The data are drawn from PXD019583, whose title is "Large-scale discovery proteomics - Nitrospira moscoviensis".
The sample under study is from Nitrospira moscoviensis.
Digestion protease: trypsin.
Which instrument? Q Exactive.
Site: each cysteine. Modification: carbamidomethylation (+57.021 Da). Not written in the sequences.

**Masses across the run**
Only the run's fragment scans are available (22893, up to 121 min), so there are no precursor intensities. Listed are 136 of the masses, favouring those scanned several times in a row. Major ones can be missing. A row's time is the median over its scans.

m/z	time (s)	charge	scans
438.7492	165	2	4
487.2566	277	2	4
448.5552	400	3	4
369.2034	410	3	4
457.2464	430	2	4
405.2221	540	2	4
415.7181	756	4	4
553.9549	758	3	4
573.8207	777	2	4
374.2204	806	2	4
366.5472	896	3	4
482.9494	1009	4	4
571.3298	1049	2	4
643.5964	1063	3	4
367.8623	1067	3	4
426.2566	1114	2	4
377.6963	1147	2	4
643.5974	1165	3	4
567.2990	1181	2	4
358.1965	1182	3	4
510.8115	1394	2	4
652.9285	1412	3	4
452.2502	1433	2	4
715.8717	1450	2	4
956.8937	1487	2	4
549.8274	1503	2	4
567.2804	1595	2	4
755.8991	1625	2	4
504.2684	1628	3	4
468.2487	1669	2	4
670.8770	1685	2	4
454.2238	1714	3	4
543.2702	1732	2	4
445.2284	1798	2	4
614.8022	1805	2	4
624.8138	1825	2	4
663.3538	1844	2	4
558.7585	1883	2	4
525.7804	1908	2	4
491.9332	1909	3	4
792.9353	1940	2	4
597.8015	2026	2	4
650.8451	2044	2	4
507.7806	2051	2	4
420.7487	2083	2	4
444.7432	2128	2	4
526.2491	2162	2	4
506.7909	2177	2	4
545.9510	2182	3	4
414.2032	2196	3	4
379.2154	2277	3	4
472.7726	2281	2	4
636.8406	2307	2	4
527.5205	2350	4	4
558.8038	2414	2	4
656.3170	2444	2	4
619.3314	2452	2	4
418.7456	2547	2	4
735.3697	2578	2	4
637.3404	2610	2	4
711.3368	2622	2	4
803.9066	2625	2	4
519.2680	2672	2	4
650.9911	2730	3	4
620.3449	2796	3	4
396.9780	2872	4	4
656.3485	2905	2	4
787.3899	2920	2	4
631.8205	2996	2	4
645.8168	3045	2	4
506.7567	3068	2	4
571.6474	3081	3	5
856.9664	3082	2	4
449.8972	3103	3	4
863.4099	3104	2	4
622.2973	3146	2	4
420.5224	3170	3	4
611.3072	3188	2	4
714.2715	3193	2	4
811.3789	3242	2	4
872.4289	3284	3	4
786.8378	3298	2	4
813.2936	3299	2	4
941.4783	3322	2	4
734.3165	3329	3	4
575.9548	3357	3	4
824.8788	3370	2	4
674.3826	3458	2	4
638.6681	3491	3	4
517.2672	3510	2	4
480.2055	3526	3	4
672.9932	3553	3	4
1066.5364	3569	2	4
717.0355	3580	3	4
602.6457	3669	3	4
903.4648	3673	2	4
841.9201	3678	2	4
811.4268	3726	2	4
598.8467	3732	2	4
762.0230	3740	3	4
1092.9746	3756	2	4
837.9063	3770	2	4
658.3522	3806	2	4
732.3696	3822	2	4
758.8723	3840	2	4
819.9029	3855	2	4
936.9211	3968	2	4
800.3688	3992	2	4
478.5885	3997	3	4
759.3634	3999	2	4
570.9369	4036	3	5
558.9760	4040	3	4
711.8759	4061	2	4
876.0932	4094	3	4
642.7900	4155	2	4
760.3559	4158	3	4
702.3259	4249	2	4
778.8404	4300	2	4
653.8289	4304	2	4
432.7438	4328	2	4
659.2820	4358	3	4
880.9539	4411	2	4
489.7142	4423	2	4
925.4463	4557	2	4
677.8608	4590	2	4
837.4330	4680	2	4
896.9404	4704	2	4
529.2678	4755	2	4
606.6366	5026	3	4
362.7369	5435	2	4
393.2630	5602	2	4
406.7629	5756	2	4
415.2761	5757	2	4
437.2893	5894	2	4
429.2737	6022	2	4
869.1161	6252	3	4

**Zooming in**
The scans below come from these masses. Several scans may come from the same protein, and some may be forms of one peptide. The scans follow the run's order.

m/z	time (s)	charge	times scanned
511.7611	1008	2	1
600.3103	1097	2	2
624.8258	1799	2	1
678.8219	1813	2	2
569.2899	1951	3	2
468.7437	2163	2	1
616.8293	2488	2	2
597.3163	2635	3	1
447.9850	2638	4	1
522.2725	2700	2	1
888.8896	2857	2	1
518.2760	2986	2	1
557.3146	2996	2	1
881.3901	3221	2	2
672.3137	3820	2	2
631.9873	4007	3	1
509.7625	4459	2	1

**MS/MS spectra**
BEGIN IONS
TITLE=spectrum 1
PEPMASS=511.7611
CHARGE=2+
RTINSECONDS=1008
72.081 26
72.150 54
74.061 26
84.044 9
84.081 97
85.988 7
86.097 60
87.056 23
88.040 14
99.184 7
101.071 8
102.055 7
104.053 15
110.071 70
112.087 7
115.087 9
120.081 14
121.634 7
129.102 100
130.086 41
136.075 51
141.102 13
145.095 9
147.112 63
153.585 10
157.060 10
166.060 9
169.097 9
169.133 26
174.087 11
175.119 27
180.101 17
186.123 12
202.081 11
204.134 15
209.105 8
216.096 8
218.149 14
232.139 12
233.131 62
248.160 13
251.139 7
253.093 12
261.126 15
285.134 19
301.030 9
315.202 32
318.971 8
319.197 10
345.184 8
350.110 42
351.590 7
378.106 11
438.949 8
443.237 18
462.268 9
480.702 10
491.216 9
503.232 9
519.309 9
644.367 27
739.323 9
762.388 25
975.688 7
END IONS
Proposed sequence: M(ox)LGGETVTAK [99%]
Peak identities: y1 at 147.112, y2 at 218.149, y3 at 319.197, y5 at 519.309, y8 at 762.388, b2 at 261.126, y1-H2O at 129.102, y1-NH3 at 130.086, a2 at 233.131, imm V at 72.081, imm T at 74.061, imm E-H2O at 84.044, imm K-NH3 at 84.081, imm L/I at 86.097, imm E at 102.055, imm M at 104.053

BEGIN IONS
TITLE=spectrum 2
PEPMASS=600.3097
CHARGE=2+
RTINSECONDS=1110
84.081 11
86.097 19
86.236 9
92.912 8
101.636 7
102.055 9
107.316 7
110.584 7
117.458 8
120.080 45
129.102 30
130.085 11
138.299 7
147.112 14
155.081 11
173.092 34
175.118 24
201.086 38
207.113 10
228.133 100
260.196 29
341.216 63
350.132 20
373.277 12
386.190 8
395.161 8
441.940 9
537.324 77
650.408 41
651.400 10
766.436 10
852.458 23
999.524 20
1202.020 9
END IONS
Proposed sequence: AEFSDIPHKR [99%]
Peak identities: y1 at 175.118, y4 at 537.324, y5 at 650.408, y7 at 852.458, y8 at 999.524, b2 at 201.086, a2 at 173.092, internal-FSD at 350.132, imm K-NH3 at 84.081, imm L/I at 86.097, imm E at 102.055, imm F at 120.080

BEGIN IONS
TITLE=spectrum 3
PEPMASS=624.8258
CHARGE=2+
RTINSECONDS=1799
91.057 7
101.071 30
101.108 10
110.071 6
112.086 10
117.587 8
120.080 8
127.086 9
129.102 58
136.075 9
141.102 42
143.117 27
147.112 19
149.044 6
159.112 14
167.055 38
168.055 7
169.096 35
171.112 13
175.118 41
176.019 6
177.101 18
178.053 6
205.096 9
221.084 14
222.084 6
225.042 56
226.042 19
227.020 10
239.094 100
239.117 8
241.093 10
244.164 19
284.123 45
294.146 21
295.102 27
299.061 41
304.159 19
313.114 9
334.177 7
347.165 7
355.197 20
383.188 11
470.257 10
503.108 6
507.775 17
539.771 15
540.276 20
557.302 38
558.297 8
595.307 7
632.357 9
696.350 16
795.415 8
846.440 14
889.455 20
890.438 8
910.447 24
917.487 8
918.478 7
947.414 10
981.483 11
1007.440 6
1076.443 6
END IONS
Proposed sequence: VAPADVTTTVM(ox)K [90%]
Peak identities: y1 at 147.112, y2 at 294.146, y5 at 595.307, y6 at 696.350, y7 at 795.415, y8 at 910.447, y9 at 981.483, y10(2+) at 539.771, b2 at 171.112, y1-H2O at 129.102, y6-CH4SO at 632.357, y9-CH4SO at 917.487, y10-CH4SO(2+) at 507.775, a2 at 143.117, imm K at 101.108, y10(2+) isotope at 540.276

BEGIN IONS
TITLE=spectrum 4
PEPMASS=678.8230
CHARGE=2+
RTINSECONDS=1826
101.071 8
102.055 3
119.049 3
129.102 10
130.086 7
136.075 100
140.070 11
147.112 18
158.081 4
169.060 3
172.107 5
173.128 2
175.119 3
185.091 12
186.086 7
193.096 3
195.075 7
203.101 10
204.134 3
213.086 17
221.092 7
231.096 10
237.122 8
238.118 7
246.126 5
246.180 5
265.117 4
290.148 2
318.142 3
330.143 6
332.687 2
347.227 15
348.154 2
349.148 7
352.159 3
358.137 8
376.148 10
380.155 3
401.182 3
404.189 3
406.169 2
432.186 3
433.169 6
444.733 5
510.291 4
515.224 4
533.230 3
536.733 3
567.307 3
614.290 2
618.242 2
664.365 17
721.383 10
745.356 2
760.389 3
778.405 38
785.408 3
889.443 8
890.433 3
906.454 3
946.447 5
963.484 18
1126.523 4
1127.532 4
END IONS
Proposed sequence: ETYGQGGPGYTVK [99%]
Peak identities: y1 at 147.112, y2 at 246.180, y3 at 347.227, y4 at 510.291, y5 at 567.307, y6 at 664.365, y6(2+) at 332.687, y7 at 721.383, y8 at 778.405, y10 at 963.484, b2 at 231.096, y1-H2O at 129.102, y1-NH3 at 130.086, y8-H2O at 760.389, y9-NH3 at 889.443, y9-H2O(2+) at 444.733, b2-H2O at 213.086, b3-H2O at 376.148, b4-H2O at 433.169, b6-H2O at 618.242, a1 at 102.055, a2 at 203.101, internal-GQ at 186.086, internal-YG-CO at 193.096, internal-YG at 221.092, internal-TY-CO at 237.122, internal-TY at 265.117, internal-PGY at 318.142, internal-YGQ at 349.148, internal-YGQG at 406.169, imm Q at 101.071, imm Y at 136.075

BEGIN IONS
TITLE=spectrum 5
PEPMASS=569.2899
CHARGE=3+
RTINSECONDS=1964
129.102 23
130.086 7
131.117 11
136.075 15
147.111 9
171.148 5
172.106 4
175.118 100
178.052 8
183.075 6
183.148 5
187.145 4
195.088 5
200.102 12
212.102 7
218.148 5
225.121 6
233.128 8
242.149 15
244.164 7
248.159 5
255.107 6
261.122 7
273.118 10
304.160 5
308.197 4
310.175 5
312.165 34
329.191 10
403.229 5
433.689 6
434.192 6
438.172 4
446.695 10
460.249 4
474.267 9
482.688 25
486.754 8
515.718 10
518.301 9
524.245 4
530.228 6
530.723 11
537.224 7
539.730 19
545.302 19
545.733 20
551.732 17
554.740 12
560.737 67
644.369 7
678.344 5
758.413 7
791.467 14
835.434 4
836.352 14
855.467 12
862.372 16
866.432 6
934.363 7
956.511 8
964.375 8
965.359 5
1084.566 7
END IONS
Proposed sequence: LQADGHGATPNVAAVER [99%]
Peak identities: y1 at 175.118, y2 at 304.160, y3 at 403.229, y4 at 474.267, y5 at 545.302, y6 at 644.369, y7 at 758.413, y8 at 855.467, y9 at 956.511, y11 at 1084.566, b2 at 242.149, b2-NH3 at 225.121

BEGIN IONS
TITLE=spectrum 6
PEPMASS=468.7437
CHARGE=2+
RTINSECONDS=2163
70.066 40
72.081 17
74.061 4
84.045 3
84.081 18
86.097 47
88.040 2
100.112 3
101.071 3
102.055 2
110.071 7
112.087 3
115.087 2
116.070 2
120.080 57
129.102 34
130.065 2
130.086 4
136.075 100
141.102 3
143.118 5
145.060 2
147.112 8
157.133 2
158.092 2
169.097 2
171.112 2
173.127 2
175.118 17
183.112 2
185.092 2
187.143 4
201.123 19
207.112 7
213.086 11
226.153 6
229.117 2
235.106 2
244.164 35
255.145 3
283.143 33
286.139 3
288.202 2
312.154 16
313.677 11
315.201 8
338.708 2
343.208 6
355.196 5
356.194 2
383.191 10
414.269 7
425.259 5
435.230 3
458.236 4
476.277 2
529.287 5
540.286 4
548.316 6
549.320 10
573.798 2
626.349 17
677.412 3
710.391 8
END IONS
Proposed sequence: FYPDVAPK [98%]
Peak identities: y1 at 147.112, y2 at 244.164, y3 at 315.201, y4 at 414.269, y6 at 626.349, y6(2+) at 313.677, y1-H2O at 129.102, y1-NH3 at 130.086, y2-H2O at 226.153, a2 at 283.143, internal-AP-CO at 141.102, internal-VA-CO at 143.118, internal-AP at 169.097, internal-VA at 171.112, internal-PD-CO at 185.092, internal-PD at 213.086, internal-DVA at 286.139, internal-PDV at 312.154, internal-PDVA at 383.191, imm P at 70.066, imm V at 72.081, imm K-NH3 at 84.081, imm D at 88.040, imm F at 120.080, imm Y at 136.075

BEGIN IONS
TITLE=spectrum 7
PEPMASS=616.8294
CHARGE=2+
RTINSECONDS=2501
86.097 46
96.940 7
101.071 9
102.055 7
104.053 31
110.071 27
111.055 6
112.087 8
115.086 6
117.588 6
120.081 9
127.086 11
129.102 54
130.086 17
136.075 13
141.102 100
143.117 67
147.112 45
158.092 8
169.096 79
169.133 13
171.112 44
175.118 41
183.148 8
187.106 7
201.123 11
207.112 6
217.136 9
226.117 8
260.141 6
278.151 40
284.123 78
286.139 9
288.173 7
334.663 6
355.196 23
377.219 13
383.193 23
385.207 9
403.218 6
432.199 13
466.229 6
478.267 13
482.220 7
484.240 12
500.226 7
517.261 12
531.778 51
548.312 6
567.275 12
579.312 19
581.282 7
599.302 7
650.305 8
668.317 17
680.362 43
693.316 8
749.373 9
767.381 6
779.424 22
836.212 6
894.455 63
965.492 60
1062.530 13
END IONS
Against scan 3, the neutral mass is about 15.99 Da lighter. Recurring here: that scan's b2 and y1. Shifted by that mass: scan 3's y2 to 278.151, y5 to 579.312, y6 to 680.362, y7 to 779.424, y8 to 894.455.
Proposed sequence: VAPADVTTTVMK [99%]
Peak identities: y1 at 147.112, y2 at 278.151, y3 at 377.219, y4 at 478.267, y5 at 579.312, y6 at 680.362, y7 at 779.424, y8 at 894.455, y9 at 965.492, y10(2+) at 531.778, b2 at 171.112, y1-H2O at 129.102, y1-NH3 at 130.086, y2-H2O at 260.141, a2 at 143.117, internal-AP-CO at 141.102, internal-AP at 169.096, internal-VT at 201.123, internal-PAD at 284.123, internal-ADV at 286.139, internal-PADV at 383.193, internal-VTTT at 403.218, internal-PADVT at 484.240, imm M at 104.053

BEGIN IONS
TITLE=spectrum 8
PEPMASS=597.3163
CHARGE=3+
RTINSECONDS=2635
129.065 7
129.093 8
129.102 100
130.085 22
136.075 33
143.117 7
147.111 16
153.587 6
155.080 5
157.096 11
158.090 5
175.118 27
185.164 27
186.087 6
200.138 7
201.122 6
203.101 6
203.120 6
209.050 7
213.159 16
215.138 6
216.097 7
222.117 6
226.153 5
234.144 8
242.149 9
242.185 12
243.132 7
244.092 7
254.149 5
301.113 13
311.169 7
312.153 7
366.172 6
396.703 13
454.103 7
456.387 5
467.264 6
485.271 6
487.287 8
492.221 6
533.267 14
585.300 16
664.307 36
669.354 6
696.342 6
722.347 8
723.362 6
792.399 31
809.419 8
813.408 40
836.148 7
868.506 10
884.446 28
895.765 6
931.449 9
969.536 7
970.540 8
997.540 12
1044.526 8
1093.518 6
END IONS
Proposed sequence: AVREELDALKMEQTR picked at isotope +1 [90%]
Peak identities: y1 at 175.118, y4 at 533.267, y5 at 664.307, y6 at 792.399, y6(2+) at 396.703, b5 at 585.300, b7 at 813.408, b8 at 884.446, y1-NH3 at 158.090, a2 at 143.117

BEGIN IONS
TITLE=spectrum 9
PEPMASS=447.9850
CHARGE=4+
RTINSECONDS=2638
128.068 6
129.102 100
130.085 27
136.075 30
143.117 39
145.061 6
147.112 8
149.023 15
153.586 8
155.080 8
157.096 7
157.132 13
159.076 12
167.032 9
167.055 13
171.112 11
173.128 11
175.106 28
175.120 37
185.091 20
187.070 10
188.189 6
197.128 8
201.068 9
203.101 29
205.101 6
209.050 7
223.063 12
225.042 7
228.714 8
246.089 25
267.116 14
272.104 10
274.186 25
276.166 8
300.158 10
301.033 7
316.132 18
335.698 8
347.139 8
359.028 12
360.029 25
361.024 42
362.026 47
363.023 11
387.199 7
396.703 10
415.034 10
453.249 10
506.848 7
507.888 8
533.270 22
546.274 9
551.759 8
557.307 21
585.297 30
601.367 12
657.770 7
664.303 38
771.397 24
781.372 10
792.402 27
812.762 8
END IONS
Proposed sequence: AVREELDALKMEQTR [99%]
Peak identities: y1 at 175.120, y2 at 276.166, y4 at 533.270, y5 at 664.303, y6 at 792.402, y6(2+) at 396.703, y7(2+) at 453.249, y9(2+) at 546.274, b2 at 171.112, b5 at 585.297, y3-NH3 at 387.199, a2 at 143.117

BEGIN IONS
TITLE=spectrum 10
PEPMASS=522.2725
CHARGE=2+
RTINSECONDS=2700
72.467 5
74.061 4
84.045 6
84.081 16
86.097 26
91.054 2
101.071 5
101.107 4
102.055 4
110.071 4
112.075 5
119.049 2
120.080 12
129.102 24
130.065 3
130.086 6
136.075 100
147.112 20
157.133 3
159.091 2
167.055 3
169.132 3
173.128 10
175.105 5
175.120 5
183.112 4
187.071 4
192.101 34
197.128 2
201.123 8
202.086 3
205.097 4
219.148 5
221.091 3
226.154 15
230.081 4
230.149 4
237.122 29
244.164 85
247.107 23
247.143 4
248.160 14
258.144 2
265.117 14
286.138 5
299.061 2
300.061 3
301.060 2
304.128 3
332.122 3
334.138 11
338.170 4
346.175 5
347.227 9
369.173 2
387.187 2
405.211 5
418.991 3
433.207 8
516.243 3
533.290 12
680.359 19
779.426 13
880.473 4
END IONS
Proposed sequence: YTVFGEVTK [99%]
Peak identities: y1 at 147.112, y2 at 248.160, y3 at 347.227, y5 at 533.290, y6 at 680.359, y7 at 779.426, y8 at 880.473, b2 at 265.117, y1-H2O at 129.102, y1-NH3 at 130.086, y2-H2O at 230.149, y5-H2O(2+) at 258.144, b2-H2O at 247.107, b3-H2O at 346.175, a2 at 237.122, internal-TV-CO at 173.128, internal-TV-H2O at 183.112, internal-GE at 187.071, internal-TV at 201.123, internal-FG at 205.097, internal-VF-CO at 219.148, internal-VF at 247.143, internal-GEV at 286.138, internal-FGE at 334.138, internal-GEVT at 387.187, internal-TVFG at 405.211, internal-VFGE at 433.207, imm T at 74.061, imm E-H2O at 84.045, imm K-NH3 at 84.081, imm K at 101.107, imm E at 102.055, imm F at 120.080, imm Y at 136.075

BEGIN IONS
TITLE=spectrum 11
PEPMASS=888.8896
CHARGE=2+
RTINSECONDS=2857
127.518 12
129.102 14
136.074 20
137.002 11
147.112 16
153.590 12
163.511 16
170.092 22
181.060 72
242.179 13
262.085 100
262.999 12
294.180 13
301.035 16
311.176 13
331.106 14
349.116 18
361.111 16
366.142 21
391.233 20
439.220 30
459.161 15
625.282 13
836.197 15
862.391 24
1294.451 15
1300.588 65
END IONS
Proposed sequence: NM(ox)SQPGYTGSLADYEK [90%]
Peak identities: y1 at 147.112, y3 at 439.220, y5 at 625.282, y12 at 1300.588, b2 at 262.085, b3 at 349.116, y1-H2O at 129.102, b3-H2O at 331.106, b4-H2O at 459.161, imm Y at 136.074

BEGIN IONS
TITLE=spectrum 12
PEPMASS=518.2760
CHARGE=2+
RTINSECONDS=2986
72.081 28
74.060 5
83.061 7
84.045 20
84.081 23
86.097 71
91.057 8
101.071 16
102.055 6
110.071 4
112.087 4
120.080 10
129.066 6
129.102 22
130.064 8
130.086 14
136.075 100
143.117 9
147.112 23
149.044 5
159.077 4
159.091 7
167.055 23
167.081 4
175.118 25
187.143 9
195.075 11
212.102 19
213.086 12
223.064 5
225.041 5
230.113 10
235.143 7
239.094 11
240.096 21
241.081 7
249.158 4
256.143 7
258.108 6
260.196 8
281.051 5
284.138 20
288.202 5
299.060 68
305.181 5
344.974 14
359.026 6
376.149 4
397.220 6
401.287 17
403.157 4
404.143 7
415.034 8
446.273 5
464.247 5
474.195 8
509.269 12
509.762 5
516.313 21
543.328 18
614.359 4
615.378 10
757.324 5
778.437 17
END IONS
Proposed sequence: QEYVDLIR [99%]
Peak identities: y1 at 175.118, y2 at 288.202, y3 at 401.287, y4 at 516.313, y5 at 615.378, y6 at 778.437, b2 at 258.108, b2-H2O at 240.096, b2-NH3 at 241.081, b3-H2O at 403.157, b3-NH3 at 404.143, a1 at 101.071, a2 at 230.113, p-H2O(2+) at 509.269, p-NH3(2+) at 509.762, imm V at 72.081, imm E-H2O at 84.045, imm L/I at 86.097, imm E at 102.055, imm R-NH3 at 112.087, imm Y at 136.075

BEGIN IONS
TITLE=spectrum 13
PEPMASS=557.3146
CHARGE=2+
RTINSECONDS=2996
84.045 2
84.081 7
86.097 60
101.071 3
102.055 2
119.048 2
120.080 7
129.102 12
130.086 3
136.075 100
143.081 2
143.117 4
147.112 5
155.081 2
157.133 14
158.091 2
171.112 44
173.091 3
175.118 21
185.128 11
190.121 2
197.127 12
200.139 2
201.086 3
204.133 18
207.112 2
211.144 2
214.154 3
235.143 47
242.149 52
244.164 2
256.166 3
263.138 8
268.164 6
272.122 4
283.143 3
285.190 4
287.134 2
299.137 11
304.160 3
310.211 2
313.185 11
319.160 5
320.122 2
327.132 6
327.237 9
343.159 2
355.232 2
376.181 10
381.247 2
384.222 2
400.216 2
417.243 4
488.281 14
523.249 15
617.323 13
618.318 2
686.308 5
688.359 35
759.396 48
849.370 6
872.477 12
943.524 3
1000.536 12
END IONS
Proposed sequence: LGALAAEALER [99%]
Peak identities: y1 at 175.118, y2 at 304.160, y3 at 417.243, y4 at 488.281, y5 at 617.323, y6 at 688.359, y7 at 759.396, y8 at 872.477, y9 at 943.524, y10 at 1000.536, b2 at 171.112, b3 at 242.149, b4 at 355.232, y1-NH3 at 158.091, y2-NH3 at 287.134, y3-NH3 at 400.216, a2 at 143.117, a3 at 214.154, a4 at 327.237, internal-AA at 143.081, internal-AL-CO at 157.133, internal-AE-CO at 173.091, internal-AL at 185.128, internal-AE at 201.086, internal-ALA at 256.166, internal-AAE at 272.122, internal-GALA at 313.185, internal-AAEA at 343.159, imm E-H2O at 84.045, imm L/I at 86.097, imm E at 102.055
Likely also present: YVYYFGDGK [z=2] - y1 at 147.112, y2 at 204.133, b2 at 263.138, y3 at 319.160, y4 at 376.181, y5 at 523.249, y6 at 686.308, y7 at 849.370

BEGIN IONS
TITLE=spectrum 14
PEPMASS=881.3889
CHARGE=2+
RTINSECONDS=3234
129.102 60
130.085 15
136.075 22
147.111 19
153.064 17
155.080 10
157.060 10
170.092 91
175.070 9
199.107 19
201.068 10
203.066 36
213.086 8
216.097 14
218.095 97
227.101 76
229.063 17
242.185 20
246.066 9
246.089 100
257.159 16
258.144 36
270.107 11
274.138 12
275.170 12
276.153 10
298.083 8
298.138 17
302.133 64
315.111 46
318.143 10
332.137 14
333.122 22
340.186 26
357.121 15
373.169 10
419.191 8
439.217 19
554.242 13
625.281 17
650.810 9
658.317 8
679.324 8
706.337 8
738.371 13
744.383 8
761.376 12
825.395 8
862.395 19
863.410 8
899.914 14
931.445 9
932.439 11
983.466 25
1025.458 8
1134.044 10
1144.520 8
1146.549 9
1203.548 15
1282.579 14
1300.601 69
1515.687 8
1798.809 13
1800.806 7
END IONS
Proposed sequence: NMSQPGYTGSLADYEK picked at isotope +1 [99%]
Peak identities: y1 at 147.111, y2 at 276.153, y3 at 439.217, y4 at 554.242, y5 at 625.281, y6 at 738.371, y7 at 825.395, y9 at 983.466, y11 at 1203.548, y12 at 1300.601, y12(2+) at 650.810, y14 at 1515.687, b2 at 246.089, b3 at 333.122, y1-H2O at 129.102, y1-NH3 at 130.085, y2-H2O at 258.144, y12-H2O at 1282.579, b2-NH3 at 229.063, b3-H2O at 315.111, a2 at 218.095, internal-PG at 155.080, internal-SQ at 216.097, internal-PGY at 318.143, internal-PGYT at 419.191, imm Y at 136.075

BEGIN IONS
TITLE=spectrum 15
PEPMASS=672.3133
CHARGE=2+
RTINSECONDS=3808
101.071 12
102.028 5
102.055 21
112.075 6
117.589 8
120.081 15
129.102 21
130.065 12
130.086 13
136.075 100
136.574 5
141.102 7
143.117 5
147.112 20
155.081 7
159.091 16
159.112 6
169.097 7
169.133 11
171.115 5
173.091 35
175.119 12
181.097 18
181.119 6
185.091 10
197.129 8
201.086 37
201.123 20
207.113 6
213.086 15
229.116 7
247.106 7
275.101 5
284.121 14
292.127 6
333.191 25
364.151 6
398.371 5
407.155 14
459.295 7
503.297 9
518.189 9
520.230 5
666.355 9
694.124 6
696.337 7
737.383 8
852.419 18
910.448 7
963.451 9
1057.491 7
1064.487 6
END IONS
Proposed sequence: AEYQDAYGLWK [99%]
Peak identities: y1 at 147.112, y2 at 333.191, y4 at 503.297, y5 at 666.355, y7 at 852.419, b2 at 201.086, b3 at 364.151, y1-H2O at 129.102, y1-NH3 at 130.086, y8-NH3 at 963.451, a2 at 173.091, internal-YQ at 292.127, internal-YQD at 407.155, imm Q at 101.071, imm E at 102.055, imm Y at 136.075, imm W at 159.091

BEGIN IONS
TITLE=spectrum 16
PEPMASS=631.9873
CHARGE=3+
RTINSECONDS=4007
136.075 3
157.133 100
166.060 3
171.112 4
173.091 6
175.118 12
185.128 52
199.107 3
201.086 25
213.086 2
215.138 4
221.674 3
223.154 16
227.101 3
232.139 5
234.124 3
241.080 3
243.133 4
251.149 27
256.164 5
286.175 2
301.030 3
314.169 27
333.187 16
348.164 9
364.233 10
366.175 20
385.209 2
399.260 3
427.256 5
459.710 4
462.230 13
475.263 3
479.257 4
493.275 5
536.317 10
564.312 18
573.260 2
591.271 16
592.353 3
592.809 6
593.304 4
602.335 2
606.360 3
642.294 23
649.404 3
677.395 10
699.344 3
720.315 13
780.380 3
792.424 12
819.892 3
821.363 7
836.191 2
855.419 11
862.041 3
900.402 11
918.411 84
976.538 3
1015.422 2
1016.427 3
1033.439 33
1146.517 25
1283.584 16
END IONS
Proposed sequence: ALAELIHIDPTEEETGR [99%]
Peak identities: y1 at 175.118, y2 at 232.139, y3 at 333.187, y4 at 462.230, y5 at 591.271, y6 at 720.315, y7 at 821.363, y8 at 918.411, y8(2+) at 459.710, y9 at 1033.439, y10 at 1146.517, y11 at 1283.584, y11(2+) at 642.294, y14(2+) at 819.892, y15(2+) at 855.419, b2 at 185.128, b3 at 256.164, b4 at 385.209, b9 at 976.538, y5-H2O at 573.260, y8-H2O at 900.402, y9-H2O at 1015.422, a2 at 157.133, internal-PT-CO at 171.112, internal-AE-CO at 173.091, internal-PT at 199.107, internal-AE at 201.086, internal-DP at 213.086, internal-EL-CO at 215.138, internal-IH-CO at 223.154, internal-EL at 243.133, internal-IH at 251.149, internal-LAE at 314.169, internal-LIH at 364.233, internal-HID at 366.175, internal-LAEL at 427.256, internal-IHID at 479.257, internal-ELIH at 493.275, y9-H2O isotope at 1016.427

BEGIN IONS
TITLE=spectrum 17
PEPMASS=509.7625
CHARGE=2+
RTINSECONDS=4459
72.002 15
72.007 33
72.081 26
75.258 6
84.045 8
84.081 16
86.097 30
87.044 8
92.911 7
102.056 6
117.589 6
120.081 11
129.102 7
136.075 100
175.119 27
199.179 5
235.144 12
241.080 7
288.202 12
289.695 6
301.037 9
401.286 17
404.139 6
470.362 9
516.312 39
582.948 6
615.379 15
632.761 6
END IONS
Compared with scan 12, this peptide measures about 17.03 Da lighter. The peaks in common include scan 12's y1, y2, y3, y4 and y5. Moved by the same mass: scan 12's b2 to 241.080.
Proposed sequence: (pyro)-QEYVDLIR [99%]
Peak identities: y1 at 175.119, y2 at 288.202, y3 at 401.286, y4 at 516.312, y5 at 615.379, b2 at 241.080, b3 at 404.139, a1 at 84.045, imm V at 72.081, imm L/I at 86.097, imm E at 102.056, imm Y at 136.075

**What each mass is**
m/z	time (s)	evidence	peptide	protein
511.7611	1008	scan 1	M(ox)LGGETVTAK	recN
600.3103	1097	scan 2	AEFSDIPHKR	ppiA
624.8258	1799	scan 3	VAPADVTTTVM(ox)K	nuoF
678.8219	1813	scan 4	ETYGQGGPGYTVK	ppiA
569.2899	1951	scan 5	LQADGHGATPNVAAVER	recN
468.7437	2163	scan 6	FYPDVAPK	ppiA
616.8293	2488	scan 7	VAPADVTTTVMK	nuoF
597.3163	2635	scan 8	AVREELDALKMEQTR picked at isotope +1	recN
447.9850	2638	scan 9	AVREELDALKMEQTR	recN
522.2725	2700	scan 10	YTVFGEVTK	ppiA
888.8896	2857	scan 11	NM(ox)SQPGYTGSLADYEK	nuoF
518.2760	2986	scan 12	QEYVDLIR	nuoF
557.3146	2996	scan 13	LGALAAEALER	recN
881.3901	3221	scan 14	NMSQPGYTGSLADYEK picked at isotope +1	nuoF
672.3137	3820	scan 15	AEYQDAYGLWK	recN
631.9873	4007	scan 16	ALAELIHIDPTEEETGR	recN
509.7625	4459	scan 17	(pyro)-QEYVDLIR	nuoF

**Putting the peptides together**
- Scans 1, 5, 8, 9, 13, 15 and 16: 6 peptides of DNA repair protein RecN (recN, A0A0K2GA97). These scans cover residues 159-169, 225-269, 379-393 and 536-545 of its 559 residues.
- Scans 2, 4, 6 and 10: 4 peptides of Peptidyl-prolyl cis-trans isomerase (ppiA, A0A0K2G8B9). These scans cover residues 68-75, 117-139 and 171-179 of its 210 residues.
- Scans 3, 7, 11, 12, 14 and 17: 3 peptides of NADH-quinone oxidoreductase subunit F (nuoF, A0A0K2G7R9). These scans cover residues 11-26, 40-51 and 411-418 of its 435 residues.